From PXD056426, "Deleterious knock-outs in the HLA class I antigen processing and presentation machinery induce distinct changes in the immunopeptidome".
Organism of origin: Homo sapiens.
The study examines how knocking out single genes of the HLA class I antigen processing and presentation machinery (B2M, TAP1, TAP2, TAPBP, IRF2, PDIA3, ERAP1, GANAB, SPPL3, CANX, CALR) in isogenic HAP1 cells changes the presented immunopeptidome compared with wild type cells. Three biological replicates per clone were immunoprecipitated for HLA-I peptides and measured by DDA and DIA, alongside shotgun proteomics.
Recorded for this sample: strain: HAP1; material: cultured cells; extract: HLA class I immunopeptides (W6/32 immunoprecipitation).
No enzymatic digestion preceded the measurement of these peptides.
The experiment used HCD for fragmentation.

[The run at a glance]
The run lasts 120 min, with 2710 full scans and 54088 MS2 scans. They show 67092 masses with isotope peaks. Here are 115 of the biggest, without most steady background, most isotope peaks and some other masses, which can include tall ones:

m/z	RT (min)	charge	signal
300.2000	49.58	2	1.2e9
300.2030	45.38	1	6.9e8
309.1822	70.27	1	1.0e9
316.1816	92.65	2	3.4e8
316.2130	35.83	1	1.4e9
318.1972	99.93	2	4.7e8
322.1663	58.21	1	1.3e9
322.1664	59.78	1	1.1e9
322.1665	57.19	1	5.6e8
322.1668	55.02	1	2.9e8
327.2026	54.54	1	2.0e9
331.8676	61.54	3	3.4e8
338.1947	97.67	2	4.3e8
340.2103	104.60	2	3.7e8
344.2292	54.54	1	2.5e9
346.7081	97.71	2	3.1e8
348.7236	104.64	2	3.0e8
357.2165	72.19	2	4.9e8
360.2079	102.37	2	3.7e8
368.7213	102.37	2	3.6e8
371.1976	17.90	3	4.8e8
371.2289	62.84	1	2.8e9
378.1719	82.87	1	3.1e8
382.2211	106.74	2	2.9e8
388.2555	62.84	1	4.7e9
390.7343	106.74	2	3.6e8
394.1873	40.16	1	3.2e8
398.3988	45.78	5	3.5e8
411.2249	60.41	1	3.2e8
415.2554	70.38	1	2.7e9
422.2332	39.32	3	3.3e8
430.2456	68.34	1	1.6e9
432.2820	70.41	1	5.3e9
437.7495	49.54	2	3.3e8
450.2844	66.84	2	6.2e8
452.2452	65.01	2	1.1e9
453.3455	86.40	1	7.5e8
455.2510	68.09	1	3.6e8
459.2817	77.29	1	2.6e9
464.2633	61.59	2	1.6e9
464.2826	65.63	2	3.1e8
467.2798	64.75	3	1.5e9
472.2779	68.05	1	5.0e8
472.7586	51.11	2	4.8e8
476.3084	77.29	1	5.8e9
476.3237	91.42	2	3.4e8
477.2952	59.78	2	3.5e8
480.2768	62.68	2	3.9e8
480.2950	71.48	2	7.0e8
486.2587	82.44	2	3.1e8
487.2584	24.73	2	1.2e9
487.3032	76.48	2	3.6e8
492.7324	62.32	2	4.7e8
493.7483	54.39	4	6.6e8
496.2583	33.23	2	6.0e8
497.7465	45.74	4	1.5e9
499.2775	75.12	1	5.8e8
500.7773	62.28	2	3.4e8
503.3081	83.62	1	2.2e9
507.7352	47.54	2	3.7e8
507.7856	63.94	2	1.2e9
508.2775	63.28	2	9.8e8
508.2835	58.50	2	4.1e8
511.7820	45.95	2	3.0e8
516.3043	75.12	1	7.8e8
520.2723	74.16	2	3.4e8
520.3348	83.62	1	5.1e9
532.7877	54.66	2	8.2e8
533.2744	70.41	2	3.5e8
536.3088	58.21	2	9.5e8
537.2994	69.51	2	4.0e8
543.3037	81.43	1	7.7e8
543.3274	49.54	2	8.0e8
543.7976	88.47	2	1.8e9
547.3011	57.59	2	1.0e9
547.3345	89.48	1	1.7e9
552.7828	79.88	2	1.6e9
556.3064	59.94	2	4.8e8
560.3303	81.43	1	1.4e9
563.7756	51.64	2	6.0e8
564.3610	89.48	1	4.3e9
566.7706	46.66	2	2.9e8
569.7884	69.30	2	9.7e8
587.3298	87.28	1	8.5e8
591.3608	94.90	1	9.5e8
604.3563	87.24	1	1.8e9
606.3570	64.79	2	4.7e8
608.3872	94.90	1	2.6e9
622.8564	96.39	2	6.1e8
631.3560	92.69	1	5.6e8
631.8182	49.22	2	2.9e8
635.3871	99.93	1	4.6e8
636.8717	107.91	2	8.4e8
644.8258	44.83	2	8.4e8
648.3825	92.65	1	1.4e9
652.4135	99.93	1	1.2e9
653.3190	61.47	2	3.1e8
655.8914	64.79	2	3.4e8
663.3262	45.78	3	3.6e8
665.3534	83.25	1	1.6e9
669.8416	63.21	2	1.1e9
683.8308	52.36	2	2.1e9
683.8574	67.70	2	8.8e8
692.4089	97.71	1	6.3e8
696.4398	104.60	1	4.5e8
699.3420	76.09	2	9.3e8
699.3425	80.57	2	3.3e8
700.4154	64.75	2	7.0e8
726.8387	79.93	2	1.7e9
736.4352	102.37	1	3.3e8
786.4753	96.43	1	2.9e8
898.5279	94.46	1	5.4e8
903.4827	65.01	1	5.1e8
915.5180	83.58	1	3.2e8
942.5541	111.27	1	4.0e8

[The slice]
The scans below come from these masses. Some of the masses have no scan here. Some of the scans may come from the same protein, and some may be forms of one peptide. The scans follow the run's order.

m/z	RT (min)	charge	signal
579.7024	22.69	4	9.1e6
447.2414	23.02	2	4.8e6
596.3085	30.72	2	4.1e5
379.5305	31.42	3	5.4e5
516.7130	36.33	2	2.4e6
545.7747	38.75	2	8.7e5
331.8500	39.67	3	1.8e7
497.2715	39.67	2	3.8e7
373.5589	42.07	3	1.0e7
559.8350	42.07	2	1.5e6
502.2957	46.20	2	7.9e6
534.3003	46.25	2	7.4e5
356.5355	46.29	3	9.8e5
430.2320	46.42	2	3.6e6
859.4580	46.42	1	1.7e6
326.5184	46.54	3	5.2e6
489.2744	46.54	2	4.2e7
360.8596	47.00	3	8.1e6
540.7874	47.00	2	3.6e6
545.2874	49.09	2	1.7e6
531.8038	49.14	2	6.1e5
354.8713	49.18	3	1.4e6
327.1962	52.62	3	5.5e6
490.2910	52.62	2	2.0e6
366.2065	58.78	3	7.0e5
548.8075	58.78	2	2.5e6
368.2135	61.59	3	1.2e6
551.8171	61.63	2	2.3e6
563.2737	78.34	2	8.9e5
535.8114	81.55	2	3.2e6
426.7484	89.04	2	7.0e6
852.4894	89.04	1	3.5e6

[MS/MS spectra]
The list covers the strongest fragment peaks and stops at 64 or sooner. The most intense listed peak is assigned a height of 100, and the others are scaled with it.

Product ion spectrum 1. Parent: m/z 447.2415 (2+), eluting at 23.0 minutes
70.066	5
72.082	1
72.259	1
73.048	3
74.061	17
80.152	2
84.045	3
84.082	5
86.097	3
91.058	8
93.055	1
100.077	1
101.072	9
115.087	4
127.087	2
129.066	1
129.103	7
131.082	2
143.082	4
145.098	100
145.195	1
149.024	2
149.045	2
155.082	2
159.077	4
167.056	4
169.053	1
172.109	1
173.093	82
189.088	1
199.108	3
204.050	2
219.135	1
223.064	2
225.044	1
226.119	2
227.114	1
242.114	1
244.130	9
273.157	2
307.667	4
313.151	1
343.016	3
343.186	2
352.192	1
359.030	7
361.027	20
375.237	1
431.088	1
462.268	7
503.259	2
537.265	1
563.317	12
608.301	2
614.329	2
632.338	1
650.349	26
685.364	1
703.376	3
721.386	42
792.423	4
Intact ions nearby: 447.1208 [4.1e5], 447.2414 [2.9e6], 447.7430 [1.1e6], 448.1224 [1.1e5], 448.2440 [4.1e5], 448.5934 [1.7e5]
Rank 1: TAASTSRSL
Match confidence: 99%
Peak annotations:
- y2, 219.14
- y3, 375.24
- y4, 462.27
- y5, 563.32
- y6, 650.35
- y7, 721.39
- y8, 792.42
- b2, 173.09
- b3, 244.13
- y5-H2O++, 273.16
- y6-H2O, 632.34
- y7-H2O, 703.38
- y7-H2O++, 352.19
- b2-H2O, 155.08
- b3-H2O, 226.12
- b4-H2O, 313.15
- a1, 74.06
- a2, 145.10
- internal AA-CO, 115.09
- internal AS-CO, 131.08
- internal AA, 143.08
- internal AS, 159.08
- internal ST, 189.09
- imm L/I, 86.10

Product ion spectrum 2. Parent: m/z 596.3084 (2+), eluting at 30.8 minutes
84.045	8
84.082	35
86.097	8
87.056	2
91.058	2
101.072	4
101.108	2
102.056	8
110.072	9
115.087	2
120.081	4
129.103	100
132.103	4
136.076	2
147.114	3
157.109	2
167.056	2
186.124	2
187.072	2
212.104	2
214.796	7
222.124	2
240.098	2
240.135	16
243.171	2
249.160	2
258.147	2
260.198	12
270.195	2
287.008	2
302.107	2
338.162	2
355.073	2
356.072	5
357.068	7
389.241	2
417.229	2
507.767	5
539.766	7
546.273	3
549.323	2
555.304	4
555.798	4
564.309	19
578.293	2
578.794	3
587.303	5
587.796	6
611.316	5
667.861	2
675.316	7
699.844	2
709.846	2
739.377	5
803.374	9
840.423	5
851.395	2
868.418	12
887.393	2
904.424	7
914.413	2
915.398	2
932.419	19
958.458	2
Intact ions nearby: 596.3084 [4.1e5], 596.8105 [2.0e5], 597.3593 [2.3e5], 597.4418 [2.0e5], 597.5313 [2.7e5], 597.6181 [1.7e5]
Rank 1: RLM[Oxidation]EEQEKL
Match confidence: 99%
Peak annotations:
- y1, 132.10
- y2, 260.20
- y3, 389.24
- b2, 270.20
- b3, 417.23
- b4, 546.27
- b5, 675.32
- b5++, 338.16
- b6, 803.37
- b7, 932.42
- y2-NH3, 243.17
- b5-CH4SO, 611.32
- b6-CH4SO, 739.38
- b7-CH4SO, 868.42
- b7-H2O, 914.41
- b7-NH3, 915.40
- a7, 904.42
- precursor-CH4SO++, 564.31
- precursor-H2O++, 587.30
- precursor-NH3++, 587.80
- imm E-H2O, 84.05
- imm K-NH3, 84.08
- imm L/I, 86.10
- imm Q, 101.07
- imm K, 101.11
- imm E, 102.06

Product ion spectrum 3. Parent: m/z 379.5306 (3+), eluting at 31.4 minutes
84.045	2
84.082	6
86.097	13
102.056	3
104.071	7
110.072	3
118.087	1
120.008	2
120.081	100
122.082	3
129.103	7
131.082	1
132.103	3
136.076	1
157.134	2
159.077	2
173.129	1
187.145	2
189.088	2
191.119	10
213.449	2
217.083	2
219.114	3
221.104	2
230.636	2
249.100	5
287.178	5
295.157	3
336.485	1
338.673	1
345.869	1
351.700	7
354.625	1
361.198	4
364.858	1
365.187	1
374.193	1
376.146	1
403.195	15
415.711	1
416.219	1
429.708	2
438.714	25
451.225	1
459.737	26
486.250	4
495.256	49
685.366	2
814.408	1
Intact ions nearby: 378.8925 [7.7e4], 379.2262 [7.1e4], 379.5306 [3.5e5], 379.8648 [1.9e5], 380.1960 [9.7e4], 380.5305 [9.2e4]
Rank 1: FASEERREI
Match confidence: 99%
Peak annotations:
- y1, 132.10
- y4++, 287.18
- y5++, 351.70
- y6++, 416.22
- y7++, 459.74
- y8++, 495.26
- b2, 219.11
- y5-NH3, 685.37
- y6-NH3, 814.41
- y7-NH3++, 451.23
- y8-H2O++, 486.25
- a2, 191.12
- internal AS-CO, 131.08
- internal AS, 159.08
- internal SE-CO, 189.09
- internal SE, 217.08
- imm E-H2O, 84.05
- imm L/I, 86.10
- imm E, 102.06
- imm F, 120.08

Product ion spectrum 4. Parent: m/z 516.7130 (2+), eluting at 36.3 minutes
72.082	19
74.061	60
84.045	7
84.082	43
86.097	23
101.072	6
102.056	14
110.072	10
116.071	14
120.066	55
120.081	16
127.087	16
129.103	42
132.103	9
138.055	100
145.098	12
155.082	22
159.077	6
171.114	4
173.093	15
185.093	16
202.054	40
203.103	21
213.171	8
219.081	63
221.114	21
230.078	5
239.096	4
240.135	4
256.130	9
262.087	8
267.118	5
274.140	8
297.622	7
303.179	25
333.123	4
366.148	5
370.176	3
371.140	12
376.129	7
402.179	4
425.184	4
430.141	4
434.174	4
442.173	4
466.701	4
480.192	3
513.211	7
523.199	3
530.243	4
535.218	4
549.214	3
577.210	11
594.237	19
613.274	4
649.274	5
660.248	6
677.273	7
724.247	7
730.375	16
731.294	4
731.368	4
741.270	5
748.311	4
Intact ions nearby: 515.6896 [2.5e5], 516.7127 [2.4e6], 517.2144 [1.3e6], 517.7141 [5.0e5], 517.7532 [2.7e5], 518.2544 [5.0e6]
Rank 1: none found

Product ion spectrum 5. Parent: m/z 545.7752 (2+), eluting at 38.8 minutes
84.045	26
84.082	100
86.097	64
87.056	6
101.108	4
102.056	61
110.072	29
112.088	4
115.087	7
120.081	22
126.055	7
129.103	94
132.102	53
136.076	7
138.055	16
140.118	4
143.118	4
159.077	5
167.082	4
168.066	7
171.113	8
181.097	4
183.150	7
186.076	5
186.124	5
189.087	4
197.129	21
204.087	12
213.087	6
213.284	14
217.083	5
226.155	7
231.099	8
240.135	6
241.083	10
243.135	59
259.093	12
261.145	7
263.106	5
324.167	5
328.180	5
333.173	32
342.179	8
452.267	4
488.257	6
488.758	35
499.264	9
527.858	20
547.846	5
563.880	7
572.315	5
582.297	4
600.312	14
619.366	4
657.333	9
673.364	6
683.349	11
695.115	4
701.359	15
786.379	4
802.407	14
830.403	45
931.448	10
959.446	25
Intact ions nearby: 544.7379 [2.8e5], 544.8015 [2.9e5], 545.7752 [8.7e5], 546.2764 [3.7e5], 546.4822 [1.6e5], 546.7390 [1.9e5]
Rank 1: REVNTTEEL
Match confidence: 99%
Peak annotations:
- y1, 132.10
- y2, 261.15
- b4, 499.26
- b5, 600.31
- b6, 701.36
- b7, 830.40
- b8, 959.45
- y2-H2O, 243.14
- b5-H2O, 582.30
- b6-H2O, 683.35
- b6-H2O++, 342.18
- a5, 572.32
- a6, 673.36
- a7, 802.41
- a8, 931.45
- imm E-H2O, 84.05
- imm L/I, 86.10
- imm N, 87.06
- imm E, 102.06
- imm R-NH3, 112.09

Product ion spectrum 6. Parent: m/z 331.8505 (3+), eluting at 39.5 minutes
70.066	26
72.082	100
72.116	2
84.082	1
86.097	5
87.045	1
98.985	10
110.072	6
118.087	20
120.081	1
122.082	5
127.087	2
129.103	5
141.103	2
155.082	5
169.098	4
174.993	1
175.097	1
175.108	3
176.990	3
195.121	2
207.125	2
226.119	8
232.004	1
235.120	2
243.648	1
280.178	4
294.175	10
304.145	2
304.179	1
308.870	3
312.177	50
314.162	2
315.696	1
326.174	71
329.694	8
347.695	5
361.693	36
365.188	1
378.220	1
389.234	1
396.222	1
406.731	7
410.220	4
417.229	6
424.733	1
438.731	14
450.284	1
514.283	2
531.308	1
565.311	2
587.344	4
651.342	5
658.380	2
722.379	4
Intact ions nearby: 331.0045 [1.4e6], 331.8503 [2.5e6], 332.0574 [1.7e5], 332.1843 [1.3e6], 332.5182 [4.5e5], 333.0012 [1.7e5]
Rank 1: RM[Oxidation]LPHAPGV
Match confidence: 99%
Peak annotations:
- y1, 118.09
- y2, 175.11
- b2, 304.15
- b3, 417.23
- b4, 514.28
- b5, 651.34
- b5++, 326.17
- b6, 722.38
- b6++, 361.69
- b7++, 410.22
- b8++, 438.73
- b4-CH4SO, 450.28
- b5-CH4SO, 587.34
- b6-CH4SO, 658.38
- a3, 389.23
- internal PG-CO, 127.09
- internal AP-CO, 141.10
- internal PG, 155.08
- internal AP, 169.10
- internal PH-CO, 207.13
- internal APG, 226.12
- internal PH, 235.12
- imm P, 70.07
- imm V, 72.08
- imm L/I, 86.10
- imm H, 110.07

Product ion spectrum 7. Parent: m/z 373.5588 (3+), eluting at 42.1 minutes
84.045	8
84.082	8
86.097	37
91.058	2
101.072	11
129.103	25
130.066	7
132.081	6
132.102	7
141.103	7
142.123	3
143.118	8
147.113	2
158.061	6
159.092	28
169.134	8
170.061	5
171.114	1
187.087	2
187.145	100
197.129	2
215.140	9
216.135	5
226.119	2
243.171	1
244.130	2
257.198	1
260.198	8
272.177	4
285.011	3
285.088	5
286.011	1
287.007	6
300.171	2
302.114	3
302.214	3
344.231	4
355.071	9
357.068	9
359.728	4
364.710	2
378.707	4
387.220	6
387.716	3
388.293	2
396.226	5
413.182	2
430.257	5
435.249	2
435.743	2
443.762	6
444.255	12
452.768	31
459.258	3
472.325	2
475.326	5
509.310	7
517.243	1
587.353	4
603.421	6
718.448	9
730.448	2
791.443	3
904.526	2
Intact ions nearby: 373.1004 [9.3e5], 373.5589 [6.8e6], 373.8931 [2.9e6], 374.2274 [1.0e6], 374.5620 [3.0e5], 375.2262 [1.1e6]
Rank 1: TLWDKSKKL
Match confidence: 99%
Peak annotations:
- y1, 132.10
- y2, 260.20
- y3, 388.29
- y4, 475.33
- y5, 603.42
- y5++, 302.21
- y6, 718.45
- y6++, 359.73
- y7, 904.53
- y7++, 452.77
- y8++, 509.31
- b2, 215.14
- y2-NH3, 243.17
- y7-H2O++, 443.76
- y7-NH3++, 444.26
- b2-H2O, 197.13
- a2, 187.15
- internal KS, 216.14
- internal DK, 244.13
- internal KK, 257.20
- internal LW-CO, 272.18
- internal LW, 300.17
- internal WD, 302.11
- internal KSK, 344.23
- internal DKSK, 459.26
- internal KSKK, 472.33
- internal WDKS, 517.24
- imm K-NH3, 84.08
- imm L/I, 86.10
- imm W, 159.09

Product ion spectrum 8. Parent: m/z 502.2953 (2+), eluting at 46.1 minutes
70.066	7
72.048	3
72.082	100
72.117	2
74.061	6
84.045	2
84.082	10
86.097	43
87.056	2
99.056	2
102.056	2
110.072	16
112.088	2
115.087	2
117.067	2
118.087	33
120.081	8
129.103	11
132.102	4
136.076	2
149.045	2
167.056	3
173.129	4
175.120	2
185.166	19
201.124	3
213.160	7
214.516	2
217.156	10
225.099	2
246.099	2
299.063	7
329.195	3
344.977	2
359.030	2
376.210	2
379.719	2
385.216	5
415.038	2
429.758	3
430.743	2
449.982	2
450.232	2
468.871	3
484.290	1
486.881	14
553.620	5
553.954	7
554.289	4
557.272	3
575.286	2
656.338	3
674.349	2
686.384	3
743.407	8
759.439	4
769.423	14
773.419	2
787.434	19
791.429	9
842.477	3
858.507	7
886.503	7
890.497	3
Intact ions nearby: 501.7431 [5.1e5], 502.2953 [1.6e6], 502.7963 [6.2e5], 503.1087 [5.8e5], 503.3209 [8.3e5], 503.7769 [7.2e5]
Rank 1: IVDRTTTVV
Match confidence: 99%
Peak annotations:
- y1, 118.09
- y2, 217.16
- y7, 791.43
- y8, 890.50
- b2, 213.16
- b4, 484.29
- b6, 686.38
- b7, 787.43
- b8, 886.50
- y7-H2O, 773.42
- b7-H2O, 769.42
- b7-H2O++, 385.22
- a2, 185.17
- a7, 759.44
- a8, 858.51
- internal TV-CO, 173.13
- internal TV, 201.12
- imm V, 72.08
- imm T, 74.06
- imm L/I, 86.10
- imm R-NH3, 112.09

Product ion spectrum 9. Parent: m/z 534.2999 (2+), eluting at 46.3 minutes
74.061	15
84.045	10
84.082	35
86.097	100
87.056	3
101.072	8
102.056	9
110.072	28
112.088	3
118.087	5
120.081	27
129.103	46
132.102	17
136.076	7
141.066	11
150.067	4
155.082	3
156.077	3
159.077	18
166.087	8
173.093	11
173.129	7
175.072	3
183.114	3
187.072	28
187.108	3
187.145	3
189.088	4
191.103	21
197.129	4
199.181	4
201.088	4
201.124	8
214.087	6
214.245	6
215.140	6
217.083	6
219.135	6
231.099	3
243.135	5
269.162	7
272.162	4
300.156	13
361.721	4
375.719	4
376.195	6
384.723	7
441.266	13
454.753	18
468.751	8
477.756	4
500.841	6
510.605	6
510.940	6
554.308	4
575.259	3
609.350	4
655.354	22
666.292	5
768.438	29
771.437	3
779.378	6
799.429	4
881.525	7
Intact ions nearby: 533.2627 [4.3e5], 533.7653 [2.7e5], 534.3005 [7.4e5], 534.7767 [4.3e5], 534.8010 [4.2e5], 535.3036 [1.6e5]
Rank 1: GEILTREHI
Match confidence: 99%
Peak annotations:
- y1, 132.10
- y2, 269.16
- y4, 554.31
- y5, 655.35
- y6, 768.44
- y6++, 384.72
- y7, 881.53
- y7++, 441.27
- b2, 187.07
- b3, 300.16
- b7, 799.43
- b8++, 468.75
- y6-H2O++, 375.72
- a2, 159.08
- a3, 272.16
- a7, 771.44
- internal LT-CO, 187.15
- internal LT-H2O, 197.13
- internal LT, 215.14
- internal EI, 243.14
- imm T, 74.06
- imm E-H2O, 84.05
- imm L/I, 86.10
- imm E, 102.06
- imm H, 110.07
- imm R-NH3, 112.09

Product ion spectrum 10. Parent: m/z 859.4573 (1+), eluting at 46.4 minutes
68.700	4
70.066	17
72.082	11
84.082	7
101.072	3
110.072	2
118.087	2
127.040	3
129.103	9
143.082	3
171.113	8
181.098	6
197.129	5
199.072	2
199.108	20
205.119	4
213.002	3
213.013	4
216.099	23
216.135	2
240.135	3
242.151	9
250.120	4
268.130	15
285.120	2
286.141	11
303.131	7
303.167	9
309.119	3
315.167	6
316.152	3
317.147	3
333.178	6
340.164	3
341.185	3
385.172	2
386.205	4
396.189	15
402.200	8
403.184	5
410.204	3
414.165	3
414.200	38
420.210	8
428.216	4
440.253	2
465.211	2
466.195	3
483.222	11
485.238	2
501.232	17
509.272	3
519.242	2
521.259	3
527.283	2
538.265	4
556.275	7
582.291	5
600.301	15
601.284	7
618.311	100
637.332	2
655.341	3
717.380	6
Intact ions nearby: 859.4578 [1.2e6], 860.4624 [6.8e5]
Rank 1: AAVPTSQSV
Match confidence: 99%
Peak annotations:
- y1, 118.09
- y2, 205.12
- y3, 333.18
- y4, 420.21
- y5, 521.26
- y6, 618.31
- y7, 717.38
- b2, 143.08
- b3, 242.15
- b5, 440.25
- b6, 527.28
- b7, 655.34
- y3-H2O, 315.17
- y4-H2O, 402.20
- y4-NH3, 403.18
- y6-H2O, 600.30
- y6-NH3, 601.28
- b6-H2O, 509.27
- b7-H2O, 637.33
- internal AV, 171.11
- internal PT-H2O, 181.10
- internal VP, 197.13
- internal PT, 199.11
- internal SQ, 216.10
- internal PTS-H2O, 268.13
- internal SQS-H2O, 285.12
- internal PTS, 286.14
- internal SQS, 303.13
- internal TSQ, 317.15
- internal PTSQ, 414.20
- internal PTSQS, 501.23
- imm P, 70.07
- imm V, 72.08
- imm Q, 101.07

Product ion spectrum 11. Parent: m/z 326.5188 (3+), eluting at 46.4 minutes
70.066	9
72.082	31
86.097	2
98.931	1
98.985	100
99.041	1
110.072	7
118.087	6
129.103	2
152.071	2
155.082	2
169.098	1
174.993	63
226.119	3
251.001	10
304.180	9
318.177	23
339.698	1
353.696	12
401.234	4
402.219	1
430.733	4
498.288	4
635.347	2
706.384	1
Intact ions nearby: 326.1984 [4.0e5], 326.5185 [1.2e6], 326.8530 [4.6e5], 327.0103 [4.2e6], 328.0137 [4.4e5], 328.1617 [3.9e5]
Relative to scan 6, this peptide measures about 16.00 Da lighter. The peaks in common include that scan's y1. Moved by the same mass, divided by the ion's charge: that scan's b3 to 401.23, b4 to 498.29, b5 to 635.35, b5++ to 318.18, b6 to 706.38.
Rank 1: RMLPHAPGV
Match confidence: 99%
Peak annotations:
- y1, 118.09
- b3, 401.23
- b4, 498.29
- b5, 635.35
- b5++, 318.18
- b6, 706.38
- b6++, 353.70
- b7++, 402.22
- b8++, 430.73
- internal APG, 226.12
- imm P, 70.07
- imm V, 72.08
- imm L/I, 86.10
- imm H, 110.07

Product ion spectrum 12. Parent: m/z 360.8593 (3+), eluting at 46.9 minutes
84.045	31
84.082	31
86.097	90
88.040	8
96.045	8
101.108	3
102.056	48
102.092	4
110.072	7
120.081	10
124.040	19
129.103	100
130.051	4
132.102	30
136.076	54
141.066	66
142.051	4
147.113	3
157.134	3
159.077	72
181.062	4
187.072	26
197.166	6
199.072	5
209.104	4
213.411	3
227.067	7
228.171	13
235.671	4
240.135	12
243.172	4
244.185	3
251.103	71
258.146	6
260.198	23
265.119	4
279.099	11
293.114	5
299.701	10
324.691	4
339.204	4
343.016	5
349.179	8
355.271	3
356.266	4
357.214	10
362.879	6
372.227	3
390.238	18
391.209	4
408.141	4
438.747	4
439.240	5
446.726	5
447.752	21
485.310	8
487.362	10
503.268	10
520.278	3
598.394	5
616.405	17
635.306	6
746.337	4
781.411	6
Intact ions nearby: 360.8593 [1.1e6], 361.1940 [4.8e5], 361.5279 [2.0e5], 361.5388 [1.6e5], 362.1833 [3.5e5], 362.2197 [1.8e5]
Rank 1: GEDYEKVKL
Match confidence: 99%
Peak annotations:
- y1, 132.10
- y2, 260.20
- y4, 487.36
- y4++, 244.19
- y5, 616.41
- y6++, 390.24
- y7++, 447.75
- b2, 187.07
- y2-NH3, 243.17
- y4-NH3++, 235.67
- y5-H2O, 598.39
- y5-H2O++, 299.70
- y7-H2O++, 438.75
- y7-NH3++, 439.24
- y8-H2O++, 503.27
- a2, 159.08
- internal KV, 228.17
- internal EK-H2O, 240.14
- internal DY-CO, 251.10
- internal EK, 258.15
- internal YE-CO, 265.12
- internal DY, 279.10
- internal YE, 293.11
- internal EKV-H2O, 339.20
- internal KVK, 356.27
- internal EKV, 357.21
- internal EDY, 408.14
- internal EKVK, 485.31
- internal YEKV, 520.28
- imm E-H2O, 84.05
- imm K-NH3, 84.08
- imm L/I, 86.10
- imm D, 88.04
- imm K, 101.11
- imm E, 102.06
- imm Y, 136.08

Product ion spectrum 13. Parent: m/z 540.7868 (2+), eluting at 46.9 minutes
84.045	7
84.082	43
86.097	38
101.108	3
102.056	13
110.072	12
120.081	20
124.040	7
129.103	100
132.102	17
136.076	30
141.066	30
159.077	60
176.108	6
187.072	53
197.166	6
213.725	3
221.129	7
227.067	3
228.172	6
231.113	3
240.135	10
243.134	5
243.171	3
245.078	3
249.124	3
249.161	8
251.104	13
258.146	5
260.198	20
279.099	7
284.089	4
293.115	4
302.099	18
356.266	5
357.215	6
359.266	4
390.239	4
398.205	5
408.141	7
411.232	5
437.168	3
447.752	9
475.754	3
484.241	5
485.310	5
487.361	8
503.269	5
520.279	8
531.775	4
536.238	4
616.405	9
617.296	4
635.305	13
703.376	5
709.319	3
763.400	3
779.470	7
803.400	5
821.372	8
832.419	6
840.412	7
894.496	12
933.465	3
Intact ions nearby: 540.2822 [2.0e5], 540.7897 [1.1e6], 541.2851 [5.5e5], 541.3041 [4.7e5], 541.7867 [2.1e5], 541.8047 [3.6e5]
The same neutral mass as scan 12, at another charge and at about the same time. Recurring here: that scan's b2, y1, y2, y4, y5, y6++ and y7++.
Rank 1: GEDYEKVKL
Match confidence: 99%
Peak annotations:
- y1, 132.10
- y2, 260.20
- y3, 359.27
- y4, 487.36
- y5, 616.41
- y6, 779.47
- y6++, 390.24
- y7, 894.50
- y7++, 447.75
- b2, 187.07
- b3, 302.10
- b7, 821.37
- y2-NH3, 243.17
- y8-H2O++, 503.27
- b3-H2O, 284.09
- a2, 159.08
- precursor-H2O++, 531.78
- internal ED-H2O, 227.07
- internal KV, 228.17
- internal EK-H2O, 240.14
- internal ED, 245.08
- internal DY-CO, 251.10
- internal EK, 258.15
- internal DY, 279.10
- internal YE, 293.12
- internal KVK, 356.27
- internal EKV, 357.22
- internal EDY, 408.14
- internal EKVK, 485.31
- internal YEKV, 520.28
- internal DYEK, 536.24
- imm E-H2O, 84.05
- imm K-NH3, 84.08
- imm L/I, 86.10
- imm K, 101.11
- imm E, 102.06
- imm Y, 136.08

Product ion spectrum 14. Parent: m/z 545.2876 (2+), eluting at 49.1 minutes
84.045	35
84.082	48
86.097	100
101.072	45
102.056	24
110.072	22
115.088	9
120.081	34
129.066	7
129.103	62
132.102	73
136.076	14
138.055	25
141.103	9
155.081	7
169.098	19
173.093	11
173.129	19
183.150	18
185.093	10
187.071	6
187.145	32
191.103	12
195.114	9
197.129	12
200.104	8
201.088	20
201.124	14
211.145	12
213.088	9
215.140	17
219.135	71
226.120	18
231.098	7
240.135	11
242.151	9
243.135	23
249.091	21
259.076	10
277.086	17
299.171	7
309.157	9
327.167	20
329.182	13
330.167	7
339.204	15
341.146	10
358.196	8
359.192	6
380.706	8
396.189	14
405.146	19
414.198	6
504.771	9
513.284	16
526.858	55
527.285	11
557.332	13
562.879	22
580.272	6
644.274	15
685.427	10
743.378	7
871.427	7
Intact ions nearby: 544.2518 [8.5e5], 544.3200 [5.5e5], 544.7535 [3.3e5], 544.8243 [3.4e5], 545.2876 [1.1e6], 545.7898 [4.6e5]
Rank 1: M[Oxidation]EQKPLQSL
Match confidence: 99%
Peak annotations:
- y1, 132.10
- y2, 219.14
- y5, 557.33
- y6, 685.43
- b2, 277.09
- b3, 405.15
- b6, 743.38
- y2-H2O, 201.12
- y3-H2O, 329.18
- y3-NH3, 330.17
- b2-CH4SO, 213.09
- b2-H2O, 259.08
- b3-CH4SO, 341.15
- a2, 249.09
- precursor-CH4SO++, 513.28
- internal PLQ, 339.20
- imm E-H2O, 84.05
- imm K-NH3, 84.08
- imm L/I, 86.10
- imm Q, 101.07
- imm E, 102.06

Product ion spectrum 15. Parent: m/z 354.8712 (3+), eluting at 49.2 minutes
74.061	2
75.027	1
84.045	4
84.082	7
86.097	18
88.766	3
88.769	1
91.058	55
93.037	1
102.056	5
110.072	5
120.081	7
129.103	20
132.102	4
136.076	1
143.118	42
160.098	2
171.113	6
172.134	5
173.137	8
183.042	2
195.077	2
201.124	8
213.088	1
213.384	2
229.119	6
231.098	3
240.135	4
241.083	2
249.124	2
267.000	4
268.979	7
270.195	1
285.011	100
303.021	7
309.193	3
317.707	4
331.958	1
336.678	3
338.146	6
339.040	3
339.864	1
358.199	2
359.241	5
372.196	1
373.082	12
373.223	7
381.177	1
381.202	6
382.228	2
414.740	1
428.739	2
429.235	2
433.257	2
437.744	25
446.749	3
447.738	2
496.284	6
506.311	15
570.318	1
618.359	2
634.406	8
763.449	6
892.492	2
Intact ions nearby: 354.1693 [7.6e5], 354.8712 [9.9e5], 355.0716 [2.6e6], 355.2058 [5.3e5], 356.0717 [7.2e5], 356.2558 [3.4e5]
Rank 1: AVEEKFRAL
Match confidence: 99%
Peak annotations:
- y1, 132.10
- y3, 359.24
- y4, 506.31
- y5, 634.41
- y5++, 317.71
- y6, 763.45
- y6++, 382.23
- y7, 892.49
- y7++, 446.75
- y8++, 496.28
- b2, 171.11
- y5-NH3++, 309.19
- y6-H2O++, 373.22
- y7-H2O++, 437.74
- a2, 143.12
- imm E-H2O, 84.05
- imm K-NH3, 84.08
- imm L/I, 86.10
- imm E, 102.06
- imm F, 120.08

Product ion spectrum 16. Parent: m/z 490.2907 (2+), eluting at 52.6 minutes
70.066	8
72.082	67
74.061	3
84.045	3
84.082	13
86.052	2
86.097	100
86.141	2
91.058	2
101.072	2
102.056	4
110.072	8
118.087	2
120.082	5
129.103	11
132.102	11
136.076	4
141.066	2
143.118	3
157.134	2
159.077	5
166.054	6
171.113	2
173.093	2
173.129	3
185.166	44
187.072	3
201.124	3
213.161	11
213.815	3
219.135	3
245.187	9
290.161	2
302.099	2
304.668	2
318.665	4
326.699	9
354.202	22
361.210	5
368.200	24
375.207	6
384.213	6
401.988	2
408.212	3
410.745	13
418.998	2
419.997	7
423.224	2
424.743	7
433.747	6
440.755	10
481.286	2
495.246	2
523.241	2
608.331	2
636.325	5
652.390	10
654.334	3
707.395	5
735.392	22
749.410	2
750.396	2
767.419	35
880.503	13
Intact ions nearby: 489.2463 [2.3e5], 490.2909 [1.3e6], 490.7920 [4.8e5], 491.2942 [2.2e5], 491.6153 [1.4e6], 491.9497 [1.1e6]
Rank 1: VLDGRGHLL
Match confidence: 99%
Peak annotations:
- y1, 132.10
- y2, 245.19
- y6, 652.39
- y6++, 326.70
- y7, 767.42
- y7++, 384.21
- y8, 880.50
- y8++, 440.76
- b2, 213.16
- b7, 735.39
- b7++, 368.20
- b8++, 424.74
- y7-H2O, 749.41
- y7-NH3, 750.40
- y7-H2O++, 375.21
- a2, 185.17
- a7, 707.40
- precursor-H2O++, 481.29
- internal GRGH, 408.21
- imm V, 72.08
- imm L/I, 86.10
- imm H, 110.07

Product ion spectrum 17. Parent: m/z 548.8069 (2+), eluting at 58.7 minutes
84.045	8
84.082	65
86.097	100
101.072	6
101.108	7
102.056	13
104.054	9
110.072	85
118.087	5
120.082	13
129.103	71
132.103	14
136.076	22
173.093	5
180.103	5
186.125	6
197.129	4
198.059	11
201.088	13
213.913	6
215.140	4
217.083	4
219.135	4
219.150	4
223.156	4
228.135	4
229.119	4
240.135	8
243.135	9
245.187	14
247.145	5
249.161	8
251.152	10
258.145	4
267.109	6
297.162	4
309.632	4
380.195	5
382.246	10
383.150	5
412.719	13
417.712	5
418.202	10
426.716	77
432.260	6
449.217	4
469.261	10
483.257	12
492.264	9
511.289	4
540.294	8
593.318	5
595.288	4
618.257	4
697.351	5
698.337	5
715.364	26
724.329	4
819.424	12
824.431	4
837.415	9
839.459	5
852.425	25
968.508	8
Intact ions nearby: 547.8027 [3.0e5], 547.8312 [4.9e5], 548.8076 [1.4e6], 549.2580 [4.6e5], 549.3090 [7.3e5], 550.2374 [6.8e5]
Rank 1: KENTIEHLL
Match confidence: 99%
Peak annotations:
- y1, 132.10
- y2, 245.19
- y3, 382.25
- y4, 511.29
- y7, 839.46
- y8, 968.51
- b2, 258.15
- b6, 715.36
- b7, 852.43
- b7++, 426.72
- b8++, 483.26
- y4-H2O++, 247.15
- b2-H2O, 240.14
- b6-H2O, 697.35
- b6-NH3, 698.34
- b7-H2O++, 417.71
- b7-NH3++, 418.20
- a1, 101.11
- a7, 824.43
- precursor-NH3++, 540.29
- internal TI-H2O, 197.13
- internal TI, 215.14
- internal HL-CO, 223.16
- internal IE, 243.14
- internal HL, 251.15
- internal EH, 267.11
- internal IEH, 380.20
- imm E-H2O, 84.05
- imm K-NH3, 84.08
- imm L/I, 86.10
- imm E, 102.06
- imm H, 110.07

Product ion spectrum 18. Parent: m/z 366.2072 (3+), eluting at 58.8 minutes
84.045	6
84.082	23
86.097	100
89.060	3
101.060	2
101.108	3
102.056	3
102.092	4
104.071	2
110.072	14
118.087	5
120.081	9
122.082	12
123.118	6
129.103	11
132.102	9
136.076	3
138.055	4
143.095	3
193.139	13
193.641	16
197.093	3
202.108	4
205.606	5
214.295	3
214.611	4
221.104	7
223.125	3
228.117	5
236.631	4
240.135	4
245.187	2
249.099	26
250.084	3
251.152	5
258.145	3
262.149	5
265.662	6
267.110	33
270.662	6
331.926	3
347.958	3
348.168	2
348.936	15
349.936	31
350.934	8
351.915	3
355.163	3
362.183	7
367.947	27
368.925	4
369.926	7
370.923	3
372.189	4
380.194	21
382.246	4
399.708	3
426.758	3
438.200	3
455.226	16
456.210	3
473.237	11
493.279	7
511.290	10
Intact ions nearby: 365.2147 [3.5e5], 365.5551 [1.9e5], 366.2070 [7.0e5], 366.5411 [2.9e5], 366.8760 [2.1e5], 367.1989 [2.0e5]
The same neutral mass as scan 17, at another charge and at about the same time. The peaks in common include scan 17's b2, y1, y2, y3 and y4.
Rank 1: KENTIEHLL
Match confidence: 99%
Peak annotations:
- y1, 132.10
- y2, 245.19
- y3, 382.25
- y4, 511.29
- b2, 258.15
- b3, 372.19
- b4, 473.24
- y4-H2O, 493.28
- b2-H2O, 240.14
- b3-NH3, 355.16
- b4-H2O, 455.23
- b4-NH3, 456.21
- b4-H2O++, 228.12
- a1, 101.11
- internal IEH-H2O, 362.18
- internal IEH, 380.19
- imm E-H2O, 84.05
- imm K-NH3, 84.08
- imm L/I, 86.10
- imm E, 102.06
- imm H, 110.07

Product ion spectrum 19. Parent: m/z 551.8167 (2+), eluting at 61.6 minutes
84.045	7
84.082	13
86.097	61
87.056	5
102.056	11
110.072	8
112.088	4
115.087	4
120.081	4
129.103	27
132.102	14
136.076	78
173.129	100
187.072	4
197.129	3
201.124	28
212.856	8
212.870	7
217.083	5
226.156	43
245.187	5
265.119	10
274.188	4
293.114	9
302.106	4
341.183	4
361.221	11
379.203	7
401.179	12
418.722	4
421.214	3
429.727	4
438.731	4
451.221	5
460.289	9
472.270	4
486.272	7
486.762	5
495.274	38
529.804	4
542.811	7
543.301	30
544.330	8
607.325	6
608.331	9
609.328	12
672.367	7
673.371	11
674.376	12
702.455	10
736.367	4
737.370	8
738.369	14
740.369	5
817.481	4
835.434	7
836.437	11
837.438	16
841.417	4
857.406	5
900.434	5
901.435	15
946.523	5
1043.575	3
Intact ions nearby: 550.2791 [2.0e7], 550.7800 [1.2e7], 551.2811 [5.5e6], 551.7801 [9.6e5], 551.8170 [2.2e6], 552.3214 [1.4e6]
Rank 1: REDSIRTLL
Match confidence: 99%
Peak annotations:
- y1, 132.10
- y2, 245.19
- y6, 702.46
- y7, 817.48
- y8, 946.52
- b3, 401.18
- b6++, 379.20
- b7++, 429.73
- b8++, 486.27
- b6-NH3, 740.37
- b7-NH3, 841.42
- b7-NH3++, 421.21
- precursor-H2O++, 542.81
- precursor-NH3++, 543.30
- imm E-H2O, 84.05
- imm L/I, 86.10
- imm E, 102.06
- imm R-NH3, 112.09

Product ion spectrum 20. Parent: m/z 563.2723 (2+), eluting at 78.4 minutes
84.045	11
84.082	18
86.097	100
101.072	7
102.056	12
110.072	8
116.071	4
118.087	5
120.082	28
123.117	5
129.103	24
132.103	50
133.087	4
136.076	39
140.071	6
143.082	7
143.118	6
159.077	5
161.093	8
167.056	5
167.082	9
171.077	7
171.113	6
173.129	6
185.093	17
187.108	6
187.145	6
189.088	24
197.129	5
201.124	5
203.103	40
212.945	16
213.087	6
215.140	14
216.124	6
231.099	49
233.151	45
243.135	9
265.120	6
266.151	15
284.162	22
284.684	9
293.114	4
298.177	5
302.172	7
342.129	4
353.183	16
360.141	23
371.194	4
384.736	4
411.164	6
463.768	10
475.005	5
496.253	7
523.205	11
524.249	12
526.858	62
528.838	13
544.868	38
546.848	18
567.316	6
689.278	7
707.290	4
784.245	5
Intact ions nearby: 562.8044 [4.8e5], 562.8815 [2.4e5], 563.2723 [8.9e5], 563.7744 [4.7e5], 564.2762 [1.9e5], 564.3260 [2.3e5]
Rank 1: TEEYPSVSTL
Match confidence: 99%
Peak annotations:
- y1, 132.10
- y2, 233.15
- b2, 231.10
- b3, 360.14
- b4, 523.21
- b6, 707.29
- y2-H2O, 215.14
- y3-H2O, 302.17
- b2-H2O, 213.09
- b3-H2O, 342.13
- b6-H2O, 689.28
- a2, 203.10
- internal ST-CO, 161.09
- internal PS-H2O, 167.08
- internal ST-H2O, 171.08
- internal PS, 185.09
- internal SV, 187.11
- internal ST, 189.09
- internal EY-CO, 265.12
- internal PSV-H2O, 266.15
- internal PSV, 284.16
- internal EY, 293.11
- internal PSVS, 371.19
- imm E-H2O, 84.05
- imm L/I, 86.10
- imm E, 102.06
- imm Y, 136.08

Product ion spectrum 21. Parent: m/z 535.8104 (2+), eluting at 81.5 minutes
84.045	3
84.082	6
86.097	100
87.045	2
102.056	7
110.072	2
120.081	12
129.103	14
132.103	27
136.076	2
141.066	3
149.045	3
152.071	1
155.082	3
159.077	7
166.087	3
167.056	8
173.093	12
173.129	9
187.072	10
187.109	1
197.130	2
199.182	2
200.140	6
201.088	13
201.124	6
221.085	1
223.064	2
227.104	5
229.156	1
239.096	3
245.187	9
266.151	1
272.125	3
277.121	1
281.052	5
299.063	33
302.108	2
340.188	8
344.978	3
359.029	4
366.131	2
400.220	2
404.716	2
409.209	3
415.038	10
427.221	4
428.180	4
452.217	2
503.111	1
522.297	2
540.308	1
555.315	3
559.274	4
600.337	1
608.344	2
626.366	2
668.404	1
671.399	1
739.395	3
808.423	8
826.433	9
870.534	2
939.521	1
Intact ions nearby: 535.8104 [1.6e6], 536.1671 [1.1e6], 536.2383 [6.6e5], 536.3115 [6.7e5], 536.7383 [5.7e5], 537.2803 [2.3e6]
Rank 1: AEAKPELSLL
Match confidence: 99%
Peak annotations:
- y1, 132.10
- y2, 245.19
- y6, 671.40
- y8, 870.53
- b2, 201.09
- b3, 272.13
- b4, 400.22
- b7, 739.40
- b8, 826.43
- b9, 939.52
- b8-H2O, 808.42
- b8-H2O++, 404.72
- a2, 173.09
- internal LS-CO, 173.13
- internal AK, 200.14
- internal LS, 201.12
- internal PE, 227.10
- internal PEL, 340.19
- internal PELS, 427.22
- internal PELSL, 540.31
- imm E-H2O, 84.05
- imm K-NH3, 84.08
- imm L/I, 86.10
- imm E, 102.06

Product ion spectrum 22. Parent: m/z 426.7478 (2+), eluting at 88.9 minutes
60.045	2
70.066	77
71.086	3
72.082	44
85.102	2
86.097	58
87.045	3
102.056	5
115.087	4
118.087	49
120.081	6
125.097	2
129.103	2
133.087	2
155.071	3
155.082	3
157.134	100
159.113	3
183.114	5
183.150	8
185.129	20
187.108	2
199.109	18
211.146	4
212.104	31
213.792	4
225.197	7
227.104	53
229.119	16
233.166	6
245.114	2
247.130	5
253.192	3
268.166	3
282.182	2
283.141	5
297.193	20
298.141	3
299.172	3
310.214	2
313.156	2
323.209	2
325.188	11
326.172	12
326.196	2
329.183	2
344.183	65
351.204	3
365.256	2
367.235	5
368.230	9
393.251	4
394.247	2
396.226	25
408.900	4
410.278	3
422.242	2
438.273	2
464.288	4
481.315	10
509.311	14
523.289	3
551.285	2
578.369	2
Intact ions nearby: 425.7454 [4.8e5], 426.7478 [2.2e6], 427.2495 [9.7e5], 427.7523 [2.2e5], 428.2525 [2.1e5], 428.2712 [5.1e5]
Rank 1: IPNIAPDI
Match confidence: 50%
Alternatives: IAGPGLPDL (prob. 20%); other (prob. 30%)
Peak annotations, taking the likeliest candidate:
- y2, 247.13
- y3, 344.18
- b2, 211.15
- b3, 325.19
- b4, 438.27
- b5, 509.31
- y2-H2O, 229.12
- y3-H2O, 326.17
- a2, 183.15
- a3, 297.19
- a4, 410.28
- a5, 481.32
- internal IAP, 282.18
- internal NIA, 299.17
- internal PNIA, 396.23
- imm P, 70.07
- imm L/I, 86.10

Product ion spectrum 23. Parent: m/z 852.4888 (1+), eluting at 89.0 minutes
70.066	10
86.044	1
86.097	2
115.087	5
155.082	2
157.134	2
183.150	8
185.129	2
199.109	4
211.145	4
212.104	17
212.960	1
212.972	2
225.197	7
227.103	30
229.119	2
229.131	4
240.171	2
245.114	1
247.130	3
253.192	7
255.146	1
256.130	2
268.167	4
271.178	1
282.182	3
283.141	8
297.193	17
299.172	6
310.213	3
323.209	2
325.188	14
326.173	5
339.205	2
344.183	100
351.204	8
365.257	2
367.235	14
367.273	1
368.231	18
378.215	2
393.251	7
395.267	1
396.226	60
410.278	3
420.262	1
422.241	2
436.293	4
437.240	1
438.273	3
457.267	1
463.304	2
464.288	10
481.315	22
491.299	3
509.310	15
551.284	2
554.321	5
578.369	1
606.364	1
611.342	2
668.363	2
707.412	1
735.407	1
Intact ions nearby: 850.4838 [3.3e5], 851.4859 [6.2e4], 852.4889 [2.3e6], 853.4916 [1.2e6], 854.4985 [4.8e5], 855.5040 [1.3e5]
Rank 1: IAGPGLPDL
Match confidence: 95%
Peak annotations:
- y2, 247.13
- y3, 344.18
- y4, 457.27
- y6, 611.34
- y7, 668.36
- b2, 185.13
- b4, 339.21
- b5, 396.23
- b6, 509.31
- b7, 606.36
- y2-H2O, 229.12
- y3-H2O, 326.17
- b5-H2O, 378.22
- b6-H2O, 491.30
- a2, 157.13
- a5, 368.23
- a6, 481.32
- a7, 578.37
- internal GP, 155.08
- internal LP-CO, 183.15
- internal LP, 211.15
- internal GPG, 212.10
- internal PGL, 268.17
- internal AGPG, 283.14
- internal GPGL, 325.19
- imm P, 70.07
- imm L/I, 86.10

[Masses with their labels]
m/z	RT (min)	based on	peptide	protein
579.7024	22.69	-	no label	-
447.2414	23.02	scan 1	TAASTSRSL	SNAP29
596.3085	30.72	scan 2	RLM[Oxidation]EEQEKL	CPAP
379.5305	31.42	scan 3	FASEERREI	MED30
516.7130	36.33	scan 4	no label	-
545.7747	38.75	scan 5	REVNTTEEL	FEM1A
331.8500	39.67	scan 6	RM[Oxidation]LPHAPGV	HDAC1 (or a close relative)
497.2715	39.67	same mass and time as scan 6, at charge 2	RM[Oxidation]LPHAPGV	HDAC1 (or a close relative)
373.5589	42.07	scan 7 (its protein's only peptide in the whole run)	TLWDKSKKL	DUS2 (rests on one peptide)
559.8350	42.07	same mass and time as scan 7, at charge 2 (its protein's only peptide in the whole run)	TLWDKSKKL	DUS2 (rests on one peptide)
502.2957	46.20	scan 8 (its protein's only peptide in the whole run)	IVDRTTTVV	SLC1A4 (rests on one peptide)
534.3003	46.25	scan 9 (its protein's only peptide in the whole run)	GEILTREHI	KIZ (rests on one peptide)
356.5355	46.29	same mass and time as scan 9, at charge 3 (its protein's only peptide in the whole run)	GEILTREHI	KIZ (rests on one peptide)
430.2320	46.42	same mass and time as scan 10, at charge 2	AAVPTSQSV	ZHX1
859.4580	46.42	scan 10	AAVPTSQSV	ZHX1
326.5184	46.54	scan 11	RMLPHAPGV	HDAC1 (or a close relative)
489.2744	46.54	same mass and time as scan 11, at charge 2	RMLPHAPGV	HDAC1 (or a close relative)
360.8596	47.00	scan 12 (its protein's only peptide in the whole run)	GEDYEKVKL	SYF2 (rests on one peptide)
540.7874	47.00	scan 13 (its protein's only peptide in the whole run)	GEDYEKVKL	SYF2 (rests on one peptide)
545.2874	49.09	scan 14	M[Oxidation]EQKPLQSL	ANKRD50
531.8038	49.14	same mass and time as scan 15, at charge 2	AVEEKFRAL	SPTBN2
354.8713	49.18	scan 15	AVEEKFRAL	SPTBN2
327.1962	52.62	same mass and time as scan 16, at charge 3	VLDGRGHLL	RPL13A
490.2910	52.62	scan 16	VLDGRGHLL	RPL13A
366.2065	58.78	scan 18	KENTIEHLL	PPP2R1B
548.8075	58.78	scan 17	KENTIEHLL	PPP2R1B
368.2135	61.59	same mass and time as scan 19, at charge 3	REDSIRTLL	ANKRD50
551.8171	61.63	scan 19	REDSIRTLL	ANKRD50
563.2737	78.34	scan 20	TEEYPSVSTL	ZBTB11
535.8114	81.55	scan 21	AEAKPELSLL	IAH1
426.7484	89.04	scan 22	IPNIAPDI (uncertain)	-
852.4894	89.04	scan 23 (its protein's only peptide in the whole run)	IAGPGLPDL	TOMT (rests on one peptide)

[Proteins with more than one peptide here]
- Scans 14 and 19: 2 peptides of Ankyrin repeat domain-containing protein 50 (ANKRD50, Q9ULJ7). These scans cover residues 524-532 and 1116-1124 of its 1429 residues.